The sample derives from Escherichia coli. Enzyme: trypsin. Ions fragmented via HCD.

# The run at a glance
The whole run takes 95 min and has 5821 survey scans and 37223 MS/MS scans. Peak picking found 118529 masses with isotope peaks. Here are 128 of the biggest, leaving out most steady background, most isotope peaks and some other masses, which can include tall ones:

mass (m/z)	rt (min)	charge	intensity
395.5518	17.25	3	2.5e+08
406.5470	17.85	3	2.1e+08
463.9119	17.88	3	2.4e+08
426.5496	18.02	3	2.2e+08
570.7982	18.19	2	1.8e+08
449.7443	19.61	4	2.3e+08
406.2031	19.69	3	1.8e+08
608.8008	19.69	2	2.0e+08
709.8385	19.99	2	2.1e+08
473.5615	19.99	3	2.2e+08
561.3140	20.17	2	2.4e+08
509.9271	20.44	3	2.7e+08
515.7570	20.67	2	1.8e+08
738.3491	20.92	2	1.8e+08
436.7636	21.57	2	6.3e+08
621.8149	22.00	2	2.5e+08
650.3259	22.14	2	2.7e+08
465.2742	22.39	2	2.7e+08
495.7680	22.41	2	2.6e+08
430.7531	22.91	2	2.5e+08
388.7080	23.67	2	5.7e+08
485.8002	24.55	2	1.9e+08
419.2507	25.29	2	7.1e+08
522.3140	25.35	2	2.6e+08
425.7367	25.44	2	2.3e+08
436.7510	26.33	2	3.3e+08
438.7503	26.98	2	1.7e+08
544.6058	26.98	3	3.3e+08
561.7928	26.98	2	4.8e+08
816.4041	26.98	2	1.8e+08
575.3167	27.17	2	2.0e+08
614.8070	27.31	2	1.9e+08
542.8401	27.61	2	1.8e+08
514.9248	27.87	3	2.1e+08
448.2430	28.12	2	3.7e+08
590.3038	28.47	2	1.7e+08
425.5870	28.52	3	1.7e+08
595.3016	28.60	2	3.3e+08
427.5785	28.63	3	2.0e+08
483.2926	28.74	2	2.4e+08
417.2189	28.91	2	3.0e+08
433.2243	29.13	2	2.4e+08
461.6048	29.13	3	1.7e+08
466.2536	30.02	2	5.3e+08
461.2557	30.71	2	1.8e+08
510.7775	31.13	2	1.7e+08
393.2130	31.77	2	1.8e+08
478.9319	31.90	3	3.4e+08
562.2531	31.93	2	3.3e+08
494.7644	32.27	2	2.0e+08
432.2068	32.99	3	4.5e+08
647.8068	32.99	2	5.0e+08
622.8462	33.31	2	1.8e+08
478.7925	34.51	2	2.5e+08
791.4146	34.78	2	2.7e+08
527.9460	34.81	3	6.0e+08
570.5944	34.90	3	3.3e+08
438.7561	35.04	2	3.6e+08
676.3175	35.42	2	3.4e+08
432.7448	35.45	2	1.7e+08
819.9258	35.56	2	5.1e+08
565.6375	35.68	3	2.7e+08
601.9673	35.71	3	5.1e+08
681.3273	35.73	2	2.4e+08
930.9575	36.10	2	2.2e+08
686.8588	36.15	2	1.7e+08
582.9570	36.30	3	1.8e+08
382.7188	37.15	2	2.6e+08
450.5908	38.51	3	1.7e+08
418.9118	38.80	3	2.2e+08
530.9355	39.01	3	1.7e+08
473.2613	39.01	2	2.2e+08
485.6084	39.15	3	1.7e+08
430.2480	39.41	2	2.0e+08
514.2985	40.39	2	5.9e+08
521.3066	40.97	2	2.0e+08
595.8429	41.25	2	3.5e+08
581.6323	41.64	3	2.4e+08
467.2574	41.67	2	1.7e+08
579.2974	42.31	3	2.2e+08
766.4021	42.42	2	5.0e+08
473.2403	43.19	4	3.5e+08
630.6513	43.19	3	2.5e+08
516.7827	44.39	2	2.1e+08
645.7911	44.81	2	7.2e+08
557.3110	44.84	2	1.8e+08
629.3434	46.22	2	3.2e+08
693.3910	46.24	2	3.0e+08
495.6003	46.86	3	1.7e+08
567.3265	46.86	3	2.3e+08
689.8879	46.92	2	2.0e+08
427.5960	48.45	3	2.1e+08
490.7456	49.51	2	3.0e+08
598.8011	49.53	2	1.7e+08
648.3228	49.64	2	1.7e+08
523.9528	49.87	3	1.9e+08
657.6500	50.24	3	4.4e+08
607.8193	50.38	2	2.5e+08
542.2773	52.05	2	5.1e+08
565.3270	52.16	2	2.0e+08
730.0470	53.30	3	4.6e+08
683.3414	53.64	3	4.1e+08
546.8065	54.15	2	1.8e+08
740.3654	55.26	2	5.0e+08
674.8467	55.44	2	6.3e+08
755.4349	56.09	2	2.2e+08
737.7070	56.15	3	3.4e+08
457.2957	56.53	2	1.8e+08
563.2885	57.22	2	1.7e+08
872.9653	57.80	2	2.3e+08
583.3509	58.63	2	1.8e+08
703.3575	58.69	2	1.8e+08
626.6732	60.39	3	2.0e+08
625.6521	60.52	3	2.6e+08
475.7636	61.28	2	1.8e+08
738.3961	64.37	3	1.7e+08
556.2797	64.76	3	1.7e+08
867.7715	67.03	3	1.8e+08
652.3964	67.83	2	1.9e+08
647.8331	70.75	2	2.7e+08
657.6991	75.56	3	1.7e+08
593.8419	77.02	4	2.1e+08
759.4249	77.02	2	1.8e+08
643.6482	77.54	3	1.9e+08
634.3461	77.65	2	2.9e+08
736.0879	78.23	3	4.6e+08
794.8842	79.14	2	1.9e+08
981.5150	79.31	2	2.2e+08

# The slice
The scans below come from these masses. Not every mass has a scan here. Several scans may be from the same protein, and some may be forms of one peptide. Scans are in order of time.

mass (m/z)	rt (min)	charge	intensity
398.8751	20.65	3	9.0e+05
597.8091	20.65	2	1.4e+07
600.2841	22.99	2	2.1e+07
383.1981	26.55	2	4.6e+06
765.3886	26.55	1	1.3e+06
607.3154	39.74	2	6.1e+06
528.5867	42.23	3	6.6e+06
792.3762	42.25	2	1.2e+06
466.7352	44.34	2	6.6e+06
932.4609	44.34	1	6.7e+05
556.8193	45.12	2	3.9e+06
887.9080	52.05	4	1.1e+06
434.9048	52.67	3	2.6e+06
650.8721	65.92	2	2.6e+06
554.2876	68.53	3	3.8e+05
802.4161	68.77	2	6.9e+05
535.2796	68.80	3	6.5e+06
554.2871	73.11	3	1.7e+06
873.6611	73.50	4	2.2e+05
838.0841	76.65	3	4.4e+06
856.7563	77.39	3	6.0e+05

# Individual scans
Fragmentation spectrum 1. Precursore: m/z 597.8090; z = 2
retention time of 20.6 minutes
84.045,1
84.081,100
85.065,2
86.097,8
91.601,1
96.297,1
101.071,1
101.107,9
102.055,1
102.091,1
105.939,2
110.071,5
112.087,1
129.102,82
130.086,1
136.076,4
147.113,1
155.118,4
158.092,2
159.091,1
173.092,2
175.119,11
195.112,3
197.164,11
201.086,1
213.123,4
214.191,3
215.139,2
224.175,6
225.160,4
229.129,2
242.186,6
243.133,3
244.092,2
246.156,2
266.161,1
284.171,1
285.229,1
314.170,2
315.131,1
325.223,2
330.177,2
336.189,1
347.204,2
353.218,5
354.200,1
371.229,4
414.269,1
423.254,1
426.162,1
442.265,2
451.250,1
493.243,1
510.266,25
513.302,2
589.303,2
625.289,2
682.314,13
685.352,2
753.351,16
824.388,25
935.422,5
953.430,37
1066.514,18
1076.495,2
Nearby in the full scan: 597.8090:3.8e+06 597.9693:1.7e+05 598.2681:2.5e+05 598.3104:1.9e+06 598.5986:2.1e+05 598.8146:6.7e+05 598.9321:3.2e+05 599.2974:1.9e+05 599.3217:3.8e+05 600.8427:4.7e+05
Matched peaks:
84.081 → imm K-NH3
953.430 → y9+
510.266 → y4+
824.388 → y8+
1066.514 → y10+
753.351 → y7+
682.314 → y6+
175.119 → y1+
101.107 → a1+
86.097 → imm L/I
224.175 → b2-H2O+
242.186 → b2+
353.218 → b3-H2O+
935.422 → y9-H2O+
136.076 → imm Y
225.160 → b2-NH3+
371.229 → b3+
243.133 → int. LE
214.191 → a2+
215.139 → int. LE-CO
158.092 → y1-NH3+
625.289 → y5+
244.092 → int. AGD
173.092 → int. TA
330.177 → y3-NH3+
347.204 → y3+
246.156 → y2+
229.129 → y2-NH3+
314.170 → int. LEA
513.302 → b5+
442.265 → b4+
685.352 → b7+
201.086 → int. EA
354.200 → b3-NH3+
112.087 → imm R-NH3
414.269 → a4+
493.243 → y4-NH3+
84.045 → imm E-H2O
102.055 → imm E
315.131 → int. AAGD
ID: KLEAAGDYTAR - 99%

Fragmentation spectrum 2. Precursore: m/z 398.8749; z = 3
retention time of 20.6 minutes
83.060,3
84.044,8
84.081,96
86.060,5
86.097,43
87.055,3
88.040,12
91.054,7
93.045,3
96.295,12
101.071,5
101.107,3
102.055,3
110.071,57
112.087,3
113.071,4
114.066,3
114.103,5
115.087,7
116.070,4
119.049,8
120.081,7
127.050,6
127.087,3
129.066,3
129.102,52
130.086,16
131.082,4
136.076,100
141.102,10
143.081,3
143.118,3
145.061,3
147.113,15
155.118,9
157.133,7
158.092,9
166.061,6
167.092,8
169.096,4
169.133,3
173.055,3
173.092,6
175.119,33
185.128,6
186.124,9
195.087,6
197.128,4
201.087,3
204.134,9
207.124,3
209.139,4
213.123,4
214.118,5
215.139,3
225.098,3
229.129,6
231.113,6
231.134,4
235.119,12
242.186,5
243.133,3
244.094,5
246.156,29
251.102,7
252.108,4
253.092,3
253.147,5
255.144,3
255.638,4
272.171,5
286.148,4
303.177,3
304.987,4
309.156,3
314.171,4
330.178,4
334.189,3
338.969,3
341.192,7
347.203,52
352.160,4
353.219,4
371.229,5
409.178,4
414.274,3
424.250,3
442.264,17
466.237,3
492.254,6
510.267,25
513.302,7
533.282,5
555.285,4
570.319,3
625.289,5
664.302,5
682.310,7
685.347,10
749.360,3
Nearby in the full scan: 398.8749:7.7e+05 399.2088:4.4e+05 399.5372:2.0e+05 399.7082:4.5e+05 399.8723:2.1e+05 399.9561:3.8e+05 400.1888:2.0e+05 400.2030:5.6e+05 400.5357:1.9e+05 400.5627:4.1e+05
The same neutral mass as scan 1, at another charge and at about the same time. Recurring here: that scan's b5+, b7+, y1+, y2+, y3+, y4+, y5+ and y6+.
Matched peaks:
136.076 → imm Y
84.081 → imm K-NH3
347.203 → y3+
86.097 → imm L/I
175.119 → y1+
246.156 → y2+
510.267 → y4+
442.264 → b4+
88.040 → imm D
685.347 → b7+
158.092 → y1-NH3+
84.044 → imm E-H2O
513.302 → b5+
115.087 → int. AA-CO
682.310 → y6+
492.254 → y4-H2O+
229.129 → y2-NH3+
173.092 → int. TA
244.094 → int. AGD
625.289 → y5+
371.229 → b3+
664.302 → y6-H2O+
101.071 → int. AG-CO
242.186 → b2+
314.171 → int. LEA
353.219 → b3-H2O+
213.123 → b4-NH3++
255.638 → y4++
330.178 → y3-NH3+
112.087 → imm R-NH3
129.066 → int. AG
102.055 → imm E
101.107 → a1+
215.139 → int. LE-CO
570.319 → b6+
173.055 → int. GD
243.133 → int. LE
145.061 → int. GD-CO
143.081 → int. AA
201.087 → int. EA
424.250 → b4-H2O+
ID: KLEAAGDYTAR - 99%

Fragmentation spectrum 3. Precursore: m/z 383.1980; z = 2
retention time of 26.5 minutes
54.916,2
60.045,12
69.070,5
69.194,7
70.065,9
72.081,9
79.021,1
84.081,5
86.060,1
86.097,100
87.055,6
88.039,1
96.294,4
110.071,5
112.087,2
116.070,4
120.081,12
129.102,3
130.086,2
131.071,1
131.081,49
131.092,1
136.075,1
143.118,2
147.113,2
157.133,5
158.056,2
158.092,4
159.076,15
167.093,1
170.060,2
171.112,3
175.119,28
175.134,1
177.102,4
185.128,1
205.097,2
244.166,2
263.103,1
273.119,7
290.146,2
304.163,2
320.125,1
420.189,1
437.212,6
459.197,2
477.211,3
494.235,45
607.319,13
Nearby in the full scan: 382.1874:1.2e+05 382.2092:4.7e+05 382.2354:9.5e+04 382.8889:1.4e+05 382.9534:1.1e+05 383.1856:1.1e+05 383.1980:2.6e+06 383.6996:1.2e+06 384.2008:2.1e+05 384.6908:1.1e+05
Matched peaks:
86.097 → imm L/I
131.081 → a2+
494.235 → y4+
175.119 → y1+
159.076 → b2+
607.319 → y5+
120.081 → imm F
60.045 → a1+
273.119 → y2-NH3+
437.212 → y3+
157.133 → int. AI-CO
158.092 → y1-NH3+
177.102 → int. GF-CO
477.211 → y4-NH3+
171.112 → int. IG
290.146 → y2+
112.087 → imm R-NH3
244.166 → a3+
205.097 → int. GF
304.163 → y5++
143.118 → int. IG-CO
320.125 → int. GFD
420.189 → y3-NH3+
263.103 → int. FD
88.039 → imm D
185.128 → int. AI
ID: SAIGFDR - 99%

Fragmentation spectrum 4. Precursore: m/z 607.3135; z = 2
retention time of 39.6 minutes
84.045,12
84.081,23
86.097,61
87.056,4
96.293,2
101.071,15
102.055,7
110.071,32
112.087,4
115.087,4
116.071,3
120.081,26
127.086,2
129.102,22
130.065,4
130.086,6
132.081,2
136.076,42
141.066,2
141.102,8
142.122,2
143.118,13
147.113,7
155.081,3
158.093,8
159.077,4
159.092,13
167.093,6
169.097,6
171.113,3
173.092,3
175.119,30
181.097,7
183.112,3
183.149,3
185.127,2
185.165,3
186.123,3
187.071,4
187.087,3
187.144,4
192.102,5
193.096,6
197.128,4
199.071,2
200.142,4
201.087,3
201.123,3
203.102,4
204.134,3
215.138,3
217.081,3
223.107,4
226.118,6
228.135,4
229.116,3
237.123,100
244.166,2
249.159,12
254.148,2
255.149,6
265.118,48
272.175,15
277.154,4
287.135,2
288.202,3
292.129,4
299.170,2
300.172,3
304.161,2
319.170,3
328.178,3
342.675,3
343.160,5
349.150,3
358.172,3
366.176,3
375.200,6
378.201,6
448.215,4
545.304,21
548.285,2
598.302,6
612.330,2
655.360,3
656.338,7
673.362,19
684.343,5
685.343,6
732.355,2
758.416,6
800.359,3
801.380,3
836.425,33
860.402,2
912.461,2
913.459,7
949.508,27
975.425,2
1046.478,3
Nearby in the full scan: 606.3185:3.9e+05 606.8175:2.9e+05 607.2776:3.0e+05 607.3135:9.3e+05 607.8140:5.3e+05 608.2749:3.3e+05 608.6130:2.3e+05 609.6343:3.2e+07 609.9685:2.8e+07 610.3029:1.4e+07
Matched peaks:
237.123 → a2+
86.097 → imm L/I
265.118 → b2+
136.076 → imm Y
836.425 → y7+
175.119 → y1+
949.508 → y8+
545.304 → y5+
673.362 → y6+
101.071 → imm Q
143.118 → int. GI-CO
84.045 → imm E-H2O
249.159 → int. YL-CO
158.093 → y1-NH3+
102.055 → imm E
656.338 → y6-NH3+
375.200 → y3+
378.201 → b3+
292.129 → int. YQ
277.154 → int. YL
112.087 → imm R-NH3
201.087 → int. AE
358.172 → y3-NH3+
349.150 → int. YQG
171.113 → int. GI
173.092 → int. AE-CO
328.178 → y6-H2O++
185.127 → int. IA
299.170 → int. QGI
287.135 → y2-NH3+
304.161 → y2+
ID: TYLYQGIAER - 99%

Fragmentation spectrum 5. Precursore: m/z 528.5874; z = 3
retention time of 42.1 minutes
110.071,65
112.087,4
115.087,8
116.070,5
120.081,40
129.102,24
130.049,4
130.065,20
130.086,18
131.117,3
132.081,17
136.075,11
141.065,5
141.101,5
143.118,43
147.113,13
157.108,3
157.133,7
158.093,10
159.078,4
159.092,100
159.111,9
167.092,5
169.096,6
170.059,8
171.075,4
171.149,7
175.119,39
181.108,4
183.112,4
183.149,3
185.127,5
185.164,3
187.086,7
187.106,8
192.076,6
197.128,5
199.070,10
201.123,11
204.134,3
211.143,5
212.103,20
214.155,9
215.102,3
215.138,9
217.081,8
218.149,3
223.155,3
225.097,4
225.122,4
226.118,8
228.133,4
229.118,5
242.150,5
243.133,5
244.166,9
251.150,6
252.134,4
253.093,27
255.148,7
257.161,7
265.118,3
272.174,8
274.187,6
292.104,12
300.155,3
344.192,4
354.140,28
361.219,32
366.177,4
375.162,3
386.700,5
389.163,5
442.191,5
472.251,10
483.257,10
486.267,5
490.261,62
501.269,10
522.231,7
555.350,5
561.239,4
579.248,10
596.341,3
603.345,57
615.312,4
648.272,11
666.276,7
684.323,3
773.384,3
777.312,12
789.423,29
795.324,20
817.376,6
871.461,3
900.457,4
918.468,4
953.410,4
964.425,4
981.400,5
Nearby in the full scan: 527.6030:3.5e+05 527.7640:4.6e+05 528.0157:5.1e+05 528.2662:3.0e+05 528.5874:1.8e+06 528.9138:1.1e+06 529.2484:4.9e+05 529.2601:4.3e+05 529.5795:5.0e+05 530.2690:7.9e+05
Matched peaks:
159.092 → imm W
110.071 → imm H
490.261 → y4+
603.345 → y5+
175.119 → y1+
361.219 → y3+
789.423 → y6+
354.140 → b3+
253.093 → b2+
795.324 → b8+
777.312 → b8-H2O+
648.272 → b7-H2O+
472.251 → y4-H2O+
158.093 → y1-NH3+
199.070 → int. DT-H2O
579.248 → b6+
215.138 → int. LE-CO
226.118 → int. PAG
217.081 → int. DT
187.106 → int. SV
257.161 → y2-NH3+
522.231 → b5+
666.276 → b7+
169.096 → int. PA
274.187 → y2+
243.133 → int. LE
386.700 → y6-NH3++
389.163 → b8-H2O++
141.101 → int. PA-CO
981.400 → b9+
442.191 → int. PAGSE
953.410 → a9+
344.192 → y3-NH3+
561.239 → b6-H2O+
225.097 → a2+
225.122 → int. LE-H2O
112.087 → imm R-NH3
900.457 → y7-H2O+
918.468 → y7+
157.108 → y1-H2O+
ID: HDTPAGSEWLESVR - 99%

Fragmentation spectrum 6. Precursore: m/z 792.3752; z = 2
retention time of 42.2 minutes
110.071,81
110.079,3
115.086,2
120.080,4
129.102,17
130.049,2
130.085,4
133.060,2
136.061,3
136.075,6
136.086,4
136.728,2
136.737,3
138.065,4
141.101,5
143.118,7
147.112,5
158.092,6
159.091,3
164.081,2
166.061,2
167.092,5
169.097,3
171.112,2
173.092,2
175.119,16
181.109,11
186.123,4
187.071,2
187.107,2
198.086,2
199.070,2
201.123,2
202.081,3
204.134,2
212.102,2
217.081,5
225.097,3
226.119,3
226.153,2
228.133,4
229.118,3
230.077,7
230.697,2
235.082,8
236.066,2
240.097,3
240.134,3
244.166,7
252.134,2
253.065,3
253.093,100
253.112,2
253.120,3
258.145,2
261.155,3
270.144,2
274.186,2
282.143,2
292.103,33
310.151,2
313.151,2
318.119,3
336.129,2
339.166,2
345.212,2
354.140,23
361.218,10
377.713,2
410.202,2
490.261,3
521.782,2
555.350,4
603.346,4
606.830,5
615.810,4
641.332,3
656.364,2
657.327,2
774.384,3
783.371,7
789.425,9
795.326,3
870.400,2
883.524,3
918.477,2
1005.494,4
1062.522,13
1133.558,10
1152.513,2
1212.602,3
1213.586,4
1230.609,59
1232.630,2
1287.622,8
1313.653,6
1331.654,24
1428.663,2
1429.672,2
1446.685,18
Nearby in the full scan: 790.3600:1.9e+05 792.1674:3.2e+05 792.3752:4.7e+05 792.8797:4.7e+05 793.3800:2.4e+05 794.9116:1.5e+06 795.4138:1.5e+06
The same neutral mass as scan 5, at another charge and at about the same time. Recurring here: that scan's b3+, b8+, y1+, y2+, y3+, y4+, y5+ and y6+.
Matched peaks:
253.093 → b2+
110.071 → imm H
1230.609 → y11+
1331.654 → y12+
354.140 → b3+
1446.685 → y13+
175.119 → y1+
1062.522 → y9+
1133.558 → y10+
361.218 → y3+
789.425 → y6+
235.082 → b2-H2O+
783.371 → p-H2O++
1313.653 → y12-H2O+
158.092 → y1-NH3+
217.081 → int. DT
141.101 → int. PA-CO
615.810 → y11++
1005.494 → y8+
603.346 → y5+
1213.586 → y11-NH3+
159.091 → imm W
490.261 → y4+
225.097 → a2+
1212.602 → y11-H2O+
169.097 → int. PA
795.326 → b8+
226.119 → int. PAG
1429.672 → y13-H2O+ isotope
274.186 → y2+
336.129 → b3-H2O+
199.070 → int. DT-H2O
1428.663 → y13-H2O+
252.134 → int. TPA-H2O
313.151 → int. PAGS
270.144 → int. TPA
187.107 → int. SV
657.327 → y12-H2O++
ID: HDTPAGSEWLESVR - 99%

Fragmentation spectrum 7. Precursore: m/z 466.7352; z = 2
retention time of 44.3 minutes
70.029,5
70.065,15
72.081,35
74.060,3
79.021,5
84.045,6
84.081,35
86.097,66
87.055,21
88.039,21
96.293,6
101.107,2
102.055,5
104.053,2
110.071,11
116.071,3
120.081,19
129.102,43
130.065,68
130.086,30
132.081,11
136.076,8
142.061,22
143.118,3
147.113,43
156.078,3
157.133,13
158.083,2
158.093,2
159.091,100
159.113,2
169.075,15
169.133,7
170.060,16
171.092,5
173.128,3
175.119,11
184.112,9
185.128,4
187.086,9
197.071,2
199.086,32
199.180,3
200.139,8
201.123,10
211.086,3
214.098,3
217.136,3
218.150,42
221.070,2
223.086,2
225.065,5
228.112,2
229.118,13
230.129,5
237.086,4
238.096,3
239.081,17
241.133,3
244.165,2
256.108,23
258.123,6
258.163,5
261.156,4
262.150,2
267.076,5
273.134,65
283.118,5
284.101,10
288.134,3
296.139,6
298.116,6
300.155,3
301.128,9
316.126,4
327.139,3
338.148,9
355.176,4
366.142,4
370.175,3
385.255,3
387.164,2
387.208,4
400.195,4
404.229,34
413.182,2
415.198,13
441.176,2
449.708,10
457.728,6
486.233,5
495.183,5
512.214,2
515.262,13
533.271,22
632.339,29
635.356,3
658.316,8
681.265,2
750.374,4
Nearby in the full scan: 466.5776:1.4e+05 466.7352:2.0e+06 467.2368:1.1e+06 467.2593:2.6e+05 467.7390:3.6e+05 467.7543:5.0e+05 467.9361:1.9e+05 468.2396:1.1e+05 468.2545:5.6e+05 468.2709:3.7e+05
Matched peaks:
159.091 → imm W
273.134 → a2+
129.102 → y1-H2O+
147.113 → y1+
218.150 → y2+
72.081 → imm V
84.081 → imm K-NH3
404.229 → y3+
130.086 → y1-NH3+
632.339 → y5+
533.271 → y4+
87.055 → a1+
229.118 → int. VE
515.262 → y4-H2O+
415.198 → int. WVE
201.123 → y2-NH3+
284.101 → b2-NH3+
301.128 → b2+
200.139 → y2-H2O+
457.728 → p-H2O++
84.045 → imm E-H2O
298.116 → int. EW-H2O
258.123 → int. WA
283.118 → b2-H2O+
486.233 → int. VEWA
102.055 → imm E
230.129 → int. WA-CO
316.126 → int. EW
400.195 → b3+
288.134 → int. EW-CO
101.107 → imm K
387.164 → int. EWA
512.214 → b4-NH3+
ID: NWVEWAK - 99%

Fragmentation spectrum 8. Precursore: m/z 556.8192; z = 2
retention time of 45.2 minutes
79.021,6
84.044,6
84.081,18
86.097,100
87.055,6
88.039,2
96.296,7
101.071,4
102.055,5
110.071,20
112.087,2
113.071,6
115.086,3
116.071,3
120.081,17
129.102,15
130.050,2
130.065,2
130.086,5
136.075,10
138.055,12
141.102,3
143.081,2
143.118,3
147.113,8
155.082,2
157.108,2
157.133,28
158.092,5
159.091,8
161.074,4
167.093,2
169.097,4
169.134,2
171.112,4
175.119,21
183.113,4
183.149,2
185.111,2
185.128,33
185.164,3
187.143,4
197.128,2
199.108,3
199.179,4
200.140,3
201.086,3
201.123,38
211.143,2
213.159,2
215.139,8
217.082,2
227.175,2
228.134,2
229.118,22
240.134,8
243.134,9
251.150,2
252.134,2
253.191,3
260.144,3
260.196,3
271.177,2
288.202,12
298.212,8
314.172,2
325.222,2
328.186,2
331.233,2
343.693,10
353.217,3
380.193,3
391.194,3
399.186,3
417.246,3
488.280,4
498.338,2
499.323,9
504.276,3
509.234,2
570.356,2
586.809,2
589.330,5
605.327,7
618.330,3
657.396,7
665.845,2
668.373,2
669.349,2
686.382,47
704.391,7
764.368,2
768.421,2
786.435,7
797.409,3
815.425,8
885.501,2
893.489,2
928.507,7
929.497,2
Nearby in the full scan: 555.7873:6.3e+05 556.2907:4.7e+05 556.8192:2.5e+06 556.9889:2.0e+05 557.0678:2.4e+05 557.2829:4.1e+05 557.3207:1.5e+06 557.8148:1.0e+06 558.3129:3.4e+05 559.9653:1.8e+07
Matched peaks:
86.097 → imm L/I
686.382 → y6+
185.128 → b2+
157.133 → a2+
175.119 → y1+
288.202 → y2+
343.693 → y6++
243.134 → int. LE
298.212 → b3+
215.139 → int. LE-CO
815.425 → y7+
928.507 → y8+
84.044 → imm E-H2O
589.330 → y5+
158.092 → y1-NH3+
102.055 → imm E
488.280 → y4+
199.179 → int. LL-CO
171.112 → int. PT-CO
797.409 → y7-H2O+
417.246 → y3+
201.086 → int. AE
399.186 → int. EPTA
199.108 → int. PT
669.349 → y6-NH3+
314.172 → int. AEL
668.373 → y6-H2O+
157.108 → y1-H2O+
227.175 → int. LL
271.177 → y2-NH3+
112.087 → imm R-NH3
ID: ALLEPTAELR - 99%
Probable co-eluting peptide: DLVESAPAALK (2+, m/z 557.31): y1+ 147.113, b2+ 229.118, y2+ 260.196, b3+ 328.186, y3+ 331.233, y5+ 499.323, y6+ 570.356, y7+ 657.396, y8+ 786.435, y9+ 885.501

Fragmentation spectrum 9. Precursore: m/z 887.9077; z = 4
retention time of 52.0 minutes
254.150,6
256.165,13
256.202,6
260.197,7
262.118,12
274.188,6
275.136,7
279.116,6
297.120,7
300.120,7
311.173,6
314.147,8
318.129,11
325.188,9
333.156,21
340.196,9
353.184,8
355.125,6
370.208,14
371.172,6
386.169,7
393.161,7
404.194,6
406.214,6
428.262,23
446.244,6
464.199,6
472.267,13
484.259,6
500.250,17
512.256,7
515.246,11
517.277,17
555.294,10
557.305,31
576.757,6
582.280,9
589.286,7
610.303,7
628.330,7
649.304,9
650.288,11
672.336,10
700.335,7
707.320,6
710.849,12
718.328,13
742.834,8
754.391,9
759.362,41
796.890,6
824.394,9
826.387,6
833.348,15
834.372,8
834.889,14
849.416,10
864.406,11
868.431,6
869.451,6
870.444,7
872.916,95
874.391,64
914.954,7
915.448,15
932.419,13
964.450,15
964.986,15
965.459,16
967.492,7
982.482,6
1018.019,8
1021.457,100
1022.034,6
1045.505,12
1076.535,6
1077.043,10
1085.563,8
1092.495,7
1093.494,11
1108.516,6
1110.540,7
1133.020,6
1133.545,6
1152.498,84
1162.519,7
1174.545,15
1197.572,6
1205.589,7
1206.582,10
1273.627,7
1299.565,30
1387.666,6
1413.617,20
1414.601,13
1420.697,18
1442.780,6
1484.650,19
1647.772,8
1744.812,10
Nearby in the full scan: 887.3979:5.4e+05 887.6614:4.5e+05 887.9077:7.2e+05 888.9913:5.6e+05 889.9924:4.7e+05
Matched peaks:
872.916 → y14++
965.459 → b8-NH3+
833.348 → y6+
1174.545 → y9+
964.450 → b8-H2O+
932.419 → y7+
718.328 → y5+
1045.505 → y8+
1093.494 → b9-NH3+
864.406 → y14-NH3++
1744.812 → y14+
824.394 → y13++
582.280 → y14+++
754.391 → b6+
1647.772 → y13+
589.286 → y4+
1110.540 → b9+
1273.627 → y10+
512.256 → b4+
700.335 → int. PPYNVE
982.482 → b8+
868.431 → b7+
1197.572 → b10+
1387.666 → y11+
ID: LFNHLENNQSQSN[Deamidated]GGYPPYNVELVDENHYR - 85% / LFNHLENNQSQ[Deamidated]SNGGYPPYNVELVDENHYR - 10%
Positional isomers that this scan does not fully resolve.

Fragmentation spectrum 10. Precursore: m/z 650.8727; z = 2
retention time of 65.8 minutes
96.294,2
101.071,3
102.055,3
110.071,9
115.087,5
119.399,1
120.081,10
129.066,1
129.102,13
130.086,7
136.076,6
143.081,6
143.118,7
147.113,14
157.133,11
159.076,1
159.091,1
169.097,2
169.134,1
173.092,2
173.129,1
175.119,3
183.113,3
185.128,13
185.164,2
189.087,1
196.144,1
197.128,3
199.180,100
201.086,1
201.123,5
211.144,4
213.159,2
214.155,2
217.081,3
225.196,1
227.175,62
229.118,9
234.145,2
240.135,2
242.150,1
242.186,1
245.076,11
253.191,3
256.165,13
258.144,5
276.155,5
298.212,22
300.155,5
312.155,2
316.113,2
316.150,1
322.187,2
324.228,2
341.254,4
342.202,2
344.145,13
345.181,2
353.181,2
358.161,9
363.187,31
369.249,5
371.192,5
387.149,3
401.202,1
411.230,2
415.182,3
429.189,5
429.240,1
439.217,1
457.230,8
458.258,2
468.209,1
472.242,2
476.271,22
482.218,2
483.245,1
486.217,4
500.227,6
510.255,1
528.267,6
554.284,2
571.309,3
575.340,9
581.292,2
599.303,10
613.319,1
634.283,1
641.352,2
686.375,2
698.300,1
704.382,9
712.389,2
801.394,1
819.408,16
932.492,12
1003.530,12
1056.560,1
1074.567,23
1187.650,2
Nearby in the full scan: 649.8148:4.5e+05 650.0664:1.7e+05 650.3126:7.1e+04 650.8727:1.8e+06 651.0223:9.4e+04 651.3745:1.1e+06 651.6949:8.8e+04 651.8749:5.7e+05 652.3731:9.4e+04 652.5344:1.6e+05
Matched peaks:
199.180 → a2+
227.175 → b2+
363.187 → y3+
1074.567 → y10+
298.212 → b3+
476.271 → y4+
819.408 → y7+
147.113 → y1+
129.102 → y1-H2O+
256.165 → int. LAA
344.145 → int. DEV
185.128 → int. LA
932.492 → y8+
1003.530 → y9+
245.076 → int. DE
157.133 → int. LA-CO
575.340 → y5+
704.382 → y6+
229.118 → int. LD
358.161 → int. LDE
457.230 → int. LDEV
130.086 → y1-NH3+
143.081 → int. AA
115.087 → int. AA-CO
300.155 → int. ALD
258.144 → y2-H2O+
369.249 → b4+
201.123 → int. IS
371.192 → int. AALD
276.155 → y2+
341.254 → a4+
183.113 → int. IS-H2O
102.055 → imm E
217.081 → int. SE
185.164 → int. VI-CO
213.159 → int. VI
686.375 → y6-H2O+
342.202 → int. EVI
1187.650 → y11+
458.258 → y4-H2O+
401.202 → y7-H2O++
1056.560 → y10-H2O+
189.087 → int. SE-CO
173.129 → int. IS-CO
801.394 → y7-H2O+
ID: LLAALDEVISEK - 99%

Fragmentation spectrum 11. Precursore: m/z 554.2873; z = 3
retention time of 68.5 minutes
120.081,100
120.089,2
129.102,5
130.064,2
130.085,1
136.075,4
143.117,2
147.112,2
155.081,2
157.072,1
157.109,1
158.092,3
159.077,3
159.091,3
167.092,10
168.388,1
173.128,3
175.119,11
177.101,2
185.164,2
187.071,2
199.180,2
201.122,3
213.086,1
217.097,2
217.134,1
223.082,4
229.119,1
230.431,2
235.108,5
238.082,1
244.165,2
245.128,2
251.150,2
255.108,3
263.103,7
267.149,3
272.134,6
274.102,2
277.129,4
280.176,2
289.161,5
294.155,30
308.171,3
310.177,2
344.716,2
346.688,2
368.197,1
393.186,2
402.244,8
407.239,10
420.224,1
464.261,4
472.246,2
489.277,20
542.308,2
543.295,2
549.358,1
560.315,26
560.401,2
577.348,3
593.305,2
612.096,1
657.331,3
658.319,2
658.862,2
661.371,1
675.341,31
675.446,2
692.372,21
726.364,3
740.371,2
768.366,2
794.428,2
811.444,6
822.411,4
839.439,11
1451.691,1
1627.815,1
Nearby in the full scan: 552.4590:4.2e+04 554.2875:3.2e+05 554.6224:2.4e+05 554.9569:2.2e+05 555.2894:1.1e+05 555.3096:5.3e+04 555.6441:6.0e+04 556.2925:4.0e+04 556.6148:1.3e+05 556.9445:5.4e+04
Matched peaks:
120.081 → imm F
675.341 → y6+
294.155 → b2+
560.315 → y5+
692.372 → b6+
489.277 → y4+
839.439 → b7+
175.119 → y1+
407.239 → b3+
402.244 → y3+
263.103 → int. DF
272.134 → y2-NH3+
811.444 → a7+
129.102 → a1+
289.161 → y2+
235.108 → int. DF-CO
822.411 → y7+
464.261 → b4+
201.122 → int. SI
657.331 → y6-H2O+
577.348 → b5+
158.092 → y1-NH3+
159.077 → int. AS
173.128 → int. SI-CO
308.171 → int. HIG
658.319 → y6-NH3+
542.308 → y5-H2O+
472.246 → y4-NH3+
274.102 → int. DAS
346.688 → b6++
187.071 → int. DA
251.150 → int. HI
420.224 → b7++
229.119 → int. LD
157.109 → y1-H2O+
ID: [Carbamidomethyl]-VHIGLDFFDASINR - 50% / VH[Carbamidomethyl]IGLDFFDASINR - 20% / none of these - 30%
Positional isomers that this scan does not fully resolve.

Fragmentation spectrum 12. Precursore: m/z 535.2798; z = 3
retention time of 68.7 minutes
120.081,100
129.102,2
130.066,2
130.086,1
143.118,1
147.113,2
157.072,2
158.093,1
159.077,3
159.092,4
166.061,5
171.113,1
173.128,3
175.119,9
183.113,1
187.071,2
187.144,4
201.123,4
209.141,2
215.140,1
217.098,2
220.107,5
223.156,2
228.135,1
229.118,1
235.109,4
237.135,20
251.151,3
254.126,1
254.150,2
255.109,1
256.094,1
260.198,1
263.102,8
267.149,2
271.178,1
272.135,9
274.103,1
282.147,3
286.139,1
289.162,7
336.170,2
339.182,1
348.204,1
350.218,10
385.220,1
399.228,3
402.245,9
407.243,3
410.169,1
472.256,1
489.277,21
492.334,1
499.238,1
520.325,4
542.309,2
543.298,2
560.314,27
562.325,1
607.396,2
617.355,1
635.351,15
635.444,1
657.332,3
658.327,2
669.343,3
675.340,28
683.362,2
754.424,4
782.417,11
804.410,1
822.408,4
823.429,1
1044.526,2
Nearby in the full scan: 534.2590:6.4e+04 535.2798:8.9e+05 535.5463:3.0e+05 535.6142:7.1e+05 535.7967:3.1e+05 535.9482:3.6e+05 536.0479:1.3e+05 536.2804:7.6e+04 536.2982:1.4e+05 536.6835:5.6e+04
Matched peaks:
120.081 → imm F
675.340 → y6+
560.314 → y5+
489.277 → y4+
237.135 → b2+
635.351 → b6+
782.417 → b7+
350.218 → b3+
175.119 → y1+
272.135 → y2-NH3+
402.245 → y3+
263.102 → int. DF
289.162 → y2+
754.424 → a7+
235.109 → int. DF-CO
201.123 → int. SI
822.408 → y7+
520.325 → b5+
173.128 → int. SI-CO
159.077 → int. AS
657.332 → y6-H2O+
251.151 → int. HI
407.243 → b4+
223.156 → int. HI-CO
187.071 → int. DA
209.141 → a2+
542.309 → y5-H2O+
171.113 → int. IG
158.093 → y1-NH3+
256.094 → int. DAS-H2O
274.103 → int. DAS
228.135 → int. IN
229.118 → int. LD
286.139 → int. GLD
385.220 → y3-NH3+
410.169 → int. DFF
183.113 → int. SI-H2O
143.118 → int. IG-CO
ID: VHIGLDFFDASINR - 99%

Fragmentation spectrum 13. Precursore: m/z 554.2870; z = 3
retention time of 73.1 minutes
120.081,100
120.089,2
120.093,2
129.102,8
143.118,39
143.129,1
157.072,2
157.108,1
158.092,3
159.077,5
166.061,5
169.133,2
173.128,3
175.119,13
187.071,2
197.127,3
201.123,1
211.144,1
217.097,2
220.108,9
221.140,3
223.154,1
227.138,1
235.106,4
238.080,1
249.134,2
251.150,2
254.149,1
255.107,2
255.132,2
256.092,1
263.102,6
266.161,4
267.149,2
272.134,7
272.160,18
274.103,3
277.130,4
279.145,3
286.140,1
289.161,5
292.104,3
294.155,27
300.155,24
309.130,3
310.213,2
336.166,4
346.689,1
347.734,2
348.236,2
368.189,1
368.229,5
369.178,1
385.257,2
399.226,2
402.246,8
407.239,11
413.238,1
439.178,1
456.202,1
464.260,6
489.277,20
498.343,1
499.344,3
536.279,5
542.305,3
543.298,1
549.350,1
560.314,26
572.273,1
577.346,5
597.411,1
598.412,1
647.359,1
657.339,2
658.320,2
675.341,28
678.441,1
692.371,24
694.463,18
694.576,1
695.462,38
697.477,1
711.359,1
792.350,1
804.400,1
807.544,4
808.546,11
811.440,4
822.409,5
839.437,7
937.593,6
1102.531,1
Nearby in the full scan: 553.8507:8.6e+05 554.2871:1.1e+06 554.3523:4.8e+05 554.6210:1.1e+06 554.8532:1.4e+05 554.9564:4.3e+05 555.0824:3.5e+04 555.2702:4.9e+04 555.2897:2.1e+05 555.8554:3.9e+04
Compared with scan 12, the neutral mass is about 57.02 Da heavier. Recurring here: scan 12's y1+, y2+, y3+, y4+, y5+, y6+ and y7+. Shifted by that mass: scan 12's b2+ to 294.155, b3+ to 407.239, b4+ to 464.260, b5+ to 577.346, b6+ to 692.371.
Matched peaks:
120.081 → imm F
675.341 → y6+
294.155 → b2+
560.314 → y5+
692.371 → b6+
489.277 → y4+
272.160 → int. ASI
175.119 → y1+
407.239 → b3+
129.102 → a1+
402.246 → y3+
839.437 → b7+
272.134 → y2-NH3+
263.102 → int. DF
464.260 → b4+
289.161 → y2+
822.409 → y7+
159.077 → int. AS
577.346 → b5+
266.161 → a2+
235.106 → int. DF-CO
811.440 → a7+
173.128 → int. SI-CO
158.092 → y1-NH3+
274.103 → int. DAS
542.305 → y5-H2O+
251.150 → int. HI
187.071 → int. DA
399.226 → int. IGLD
658.320 → y6-NH3+
346.689 → b6++
549.350 → a5+
256.092 → int. DAS-H2O
201.123 → int. SI
223.154 → int. HI-CO
254.149 → int. ASI-H2O
804.400 → y7-H2O+
286.140 → int. GLD
157.108 → y1-H2O+
ID: [Carbamidomethyl]-VHIGLDFFDASINR - 55% / VH[Carbamidomethyl]IGLDFFDASINR - 20% / none of these - 25%
Positional isomers that this scan does not fully resolve.

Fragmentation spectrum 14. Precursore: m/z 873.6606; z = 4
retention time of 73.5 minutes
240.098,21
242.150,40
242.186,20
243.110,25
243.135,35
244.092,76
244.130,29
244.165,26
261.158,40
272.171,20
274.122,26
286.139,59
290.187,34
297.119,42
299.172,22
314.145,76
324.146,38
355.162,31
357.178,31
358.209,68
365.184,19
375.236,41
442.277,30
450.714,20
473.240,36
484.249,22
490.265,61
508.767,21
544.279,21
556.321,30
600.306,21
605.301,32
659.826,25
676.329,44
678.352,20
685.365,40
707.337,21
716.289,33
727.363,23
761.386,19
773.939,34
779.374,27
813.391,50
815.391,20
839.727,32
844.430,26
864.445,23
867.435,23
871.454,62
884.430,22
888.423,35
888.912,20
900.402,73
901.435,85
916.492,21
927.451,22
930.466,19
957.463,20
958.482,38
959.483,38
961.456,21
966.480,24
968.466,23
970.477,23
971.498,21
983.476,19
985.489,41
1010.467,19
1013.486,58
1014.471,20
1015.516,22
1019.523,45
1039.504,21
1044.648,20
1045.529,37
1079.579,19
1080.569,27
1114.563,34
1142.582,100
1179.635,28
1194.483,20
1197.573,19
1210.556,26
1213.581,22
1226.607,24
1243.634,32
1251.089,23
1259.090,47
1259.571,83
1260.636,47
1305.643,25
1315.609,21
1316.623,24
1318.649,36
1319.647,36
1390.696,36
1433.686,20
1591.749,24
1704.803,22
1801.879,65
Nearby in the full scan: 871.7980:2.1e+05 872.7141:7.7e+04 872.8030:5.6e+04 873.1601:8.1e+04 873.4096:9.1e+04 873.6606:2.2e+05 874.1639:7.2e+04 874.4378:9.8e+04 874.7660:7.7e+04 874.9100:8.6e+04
Matched peaks:
901.435 → y17++
244.092 → int. ADG
314.145 → b3+
900.402 → y8+
358.209 → y3-NH3+
1801.879 → y17+
490.265 → y4+
286.139 → int. GLD
1013.486 → y9+
813.391 → y7+
1259.090 → y23++
676.329 → y6+
297.119 → b3-NH3+
375.236 → y3+
1319.647 → y12+ isotope
473.240 → y4-NH3+
1318.649 → y12+
1114.563 → y10+
716.289 → int. PSC[Carbamidomethyl]FSH
839.727 → y23+++
605.301 → y5+
1210.556 → y22++
659.826 → y12++
1591.749 → y15+
299.172 → int. QLG
1704.803 → y16+
484.249 → b5+
961.456 → y18-NH3++
1433.686 → y13+
450.714 → y8++
ID: ANQLGLDFNPSC[Carbamidomethyl]FSHPLSADGFTLSHADDSIR at M+2 - 98%

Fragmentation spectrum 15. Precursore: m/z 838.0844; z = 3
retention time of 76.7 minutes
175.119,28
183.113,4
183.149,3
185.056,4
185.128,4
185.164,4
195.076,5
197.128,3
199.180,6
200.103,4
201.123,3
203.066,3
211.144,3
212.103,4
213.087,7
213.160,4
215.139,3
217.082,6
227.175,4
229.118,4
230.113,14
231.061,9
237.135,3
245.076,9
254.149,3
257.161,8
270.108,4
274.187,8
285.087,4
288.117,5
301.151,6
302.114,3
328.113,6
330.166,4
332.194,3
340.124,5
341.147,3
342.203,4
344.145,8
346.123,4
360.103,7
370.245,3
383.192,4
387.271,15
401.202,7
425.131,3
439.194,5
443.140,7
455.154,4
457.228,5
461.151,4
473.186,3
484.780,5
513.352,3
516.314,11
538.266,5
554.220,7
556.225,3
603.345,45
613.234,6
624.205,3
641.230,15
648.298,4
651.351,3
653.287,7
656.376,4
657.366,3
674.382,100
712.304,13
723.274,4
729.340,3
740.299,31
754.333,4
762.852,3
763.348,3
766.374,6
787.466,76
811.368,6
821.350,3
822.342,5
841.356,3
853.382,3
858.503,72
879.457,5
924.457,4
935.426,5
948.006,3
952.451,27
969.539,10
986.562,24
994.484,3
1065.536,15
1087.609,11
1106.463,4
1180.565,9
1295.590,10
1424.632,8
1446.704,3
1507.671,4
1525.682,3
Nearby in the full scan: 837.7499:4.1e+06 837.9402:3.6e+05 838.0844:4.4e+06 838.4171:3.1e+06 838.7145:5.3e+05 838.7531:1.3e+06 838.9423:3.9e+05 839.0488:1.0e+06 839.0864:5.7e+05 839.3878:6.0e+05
Matched peaks:
674.382 → y6+
787.466 → y7+
858.503 → y8+
603.345 → y5+
740.299 → b6+
175.119 → y1+
952.451 → b8+
986.562 → y9+
1065.536 → b9+
641.230 → b5+
387.271 → y3+
230.113 → int. TQ
712.304 → a6+
516.314 → y4+
1087.609 → y10+
1295.590 → b11+
969.539 → y9-NH3+
231.061 → int. DD
245.076 → int. DE
1180.565 → b10+
257.161 → y2-NH3+
1424.632 → b12+
274.187 → y2+
344.145 → int. LDD
360.103 → int. DDE
401.202 → int. IASE
217.082 → int. SE
328.113 → int. DET-H2O
613.234 → a5+
301.151 → int. TQA
199.180 → int. LL-CO
288.117 → int. ASE
439.194 → int. SDHV
484.780 → y9-H2O++
340.124 → int. SDH
457.228 → int. LLDD
213.160 → int. VL
212.103 → int. TQ-H2O
185.128 → int. AI
227.175 → int. LL
270.108 → int. ASE-H2O
461.151 → int. DDET
656.376 → y6-H2O+
330.166 → int. SEI
185.164 → int. VL-CO
200.103 → int. QA
185.056 → int. DS-H2O
648.298 → b11++
754.333 → b13-H2O++
924.457 → a8+
455.154 → int. DSDH
342.203 → int. LLD
229.118 → int. LD
346.123 → int. DET
1507.671 → b13-H2O+
763.348 → b13++
203.066 → int. DS
370.245 → y3-NH3+
201.123 → int. LD-CO
473.186 → int. LDDE
1525.682 → b13+
237.135 → int. HV
1446.704 → y13+
302.114 → b2+
821.350 → b7-H2O+
ID: WDSDHVVLLDDETQAIASEIVR at M+1 - 99%

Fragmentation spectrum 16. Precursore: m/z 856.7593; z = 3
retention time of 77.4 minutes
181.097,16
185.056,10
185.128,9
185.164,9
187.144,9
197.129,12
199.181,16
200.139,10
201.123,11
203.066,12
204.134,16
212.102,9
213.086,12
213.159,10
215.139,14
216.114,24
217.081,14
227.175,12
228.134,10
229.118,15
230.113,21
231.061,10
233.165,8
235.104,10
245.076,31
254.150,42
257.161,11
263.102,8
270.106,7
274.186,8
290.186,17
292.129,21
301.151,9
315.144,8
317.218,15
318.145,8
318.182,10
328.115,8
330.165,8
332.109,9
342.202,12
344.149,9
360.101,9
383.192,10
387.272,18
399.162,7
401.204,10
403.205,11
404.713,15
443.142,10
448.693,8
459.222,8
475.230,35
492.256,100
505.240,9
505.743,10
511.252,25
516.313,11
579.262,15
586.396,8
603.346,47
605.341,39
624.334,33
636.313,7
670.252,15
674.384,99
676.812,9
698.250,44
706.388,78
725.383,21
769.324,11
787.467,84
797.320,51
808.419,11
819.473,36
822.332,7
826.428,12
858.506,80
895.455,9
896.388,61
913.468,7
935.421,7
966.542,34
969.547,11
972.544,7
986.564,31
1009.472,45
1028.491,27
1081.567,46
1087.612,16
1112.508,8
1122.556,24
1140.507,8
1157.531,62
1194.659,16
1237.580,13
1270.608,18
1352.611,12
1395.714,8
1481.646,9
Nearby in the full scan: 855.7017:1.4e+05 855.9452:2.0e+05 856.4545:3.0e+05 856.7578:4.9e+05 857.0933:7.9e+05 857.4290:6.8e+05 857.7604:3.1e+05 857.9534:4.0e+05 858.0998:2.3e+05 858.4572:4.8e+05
Matched peaks:
674.384 → y6+
787.467 → y7+
858.506 → y8+
896.388 → b7+
797.320 → b6+
603.346 → y5+
1009.472 → b8+
698.250 → b5+
986.564 → y9+
216.114 → a1+
1122.556 → b9+
387.272 → y3+
1087.612 → y10+
670.252 → a5+
1237.580 → b10+
1352.611 → b11+
342.202 → int. LLD
516.313 → y4+
257.161 → y2-NH3+
769.324 → a6+
969.547 → y9-NH3+
505.743 → b8++ isotope
401.204 → int. IASE
360.101 → int. DDE
505.240 → b8++
676.812 → b11++
301.151 → int. TQA
1481.646 → b12+
274.186 → y2+
330.165 → int. SEI
448.693 → b7++
399.162 → b6++
ID: [Carbamidomethyl]-WDSDHVVLLDDETQAIASEIVR - 50% / WDSDH[Carbamidomethyl]VVLLDDETQAIASEIVR - 20% / none of these - 30%
Positional isomers that this scan does not fully resolve.

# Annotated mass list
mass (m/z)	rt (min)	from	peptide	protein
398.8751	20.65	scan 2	KLEAAGDYTAR	rhaA
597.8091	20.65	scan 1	KLEAAGDYTAR	rhaA
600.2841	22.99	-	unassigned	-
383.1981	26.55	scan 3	SAIGFDR	ibpA
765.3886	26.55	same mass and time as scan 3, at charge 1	SAIGFDR	ibpA
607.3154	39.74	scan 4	TYLYQGIAER	ibpA
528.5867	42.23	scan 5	HDTPAGSEWLESVR	rhaA
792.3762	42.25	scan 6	HDTPAGSEWLESVR	rhaA
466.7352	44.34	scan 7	NWVEWAK	rhaA
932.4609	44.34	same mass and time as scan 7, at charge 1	NWVEWAK	rhaA
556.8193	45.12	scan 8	ALLEPTAELR	rhaA
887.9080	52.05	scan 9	LFNHLENNQSQSN[Deamidated]GGYPPYNVELVDENHYR (site uncertain)	ibpA
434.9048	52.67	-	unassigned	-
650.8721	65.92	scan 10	LLAALDEVISEK	rhaA
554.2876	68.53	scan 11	[Carbamidomethyl]-VHIGLDFFDASINR (uncertain)	rhaA, if the peptide is right
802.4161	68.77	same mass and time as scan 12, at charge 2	VHIGLDFFDASINR	rhaA
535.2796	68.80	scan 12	VHIGLDFFDASINR	rhaA
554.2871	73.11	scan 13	[Carbamidomethyl]-VHIGLDFFDASINR (uncertain)	rhaA, if the peptide is right
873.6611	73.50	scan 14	ANQLGLDFNPSC[Carbamidomethyl]FSHPLSADGFTLSHADDSIR at M+2	rhaA
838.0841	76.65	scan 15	WDSDHVVLLDDETQAIASEIVR at M+1	rhaA
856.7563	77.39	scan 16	[Carbamidomethyl]-WDSDHVVLLDDETQAIASEIVR (only a guess)	rhaA, if the peptide is right

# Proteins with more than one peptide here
- Scans 1, 2, 5, 6, 7, 8, 10, 12, 14 and 15: 8 peptides of L-rhamnose isomerase (rhaA, P58506). These scans cover residues 117-155, 204-215, 293-314, 321-334, 352-372 and 395-408 of its 419 residues. Scans 11, 13 and 16 may belong here too.
- Scans 3, 4 and 9: 3 peptides of Small heat shock protein IbpA (ibpA, P0C055). These scans cover residues 12-48 and 84-93 of its 137 residues.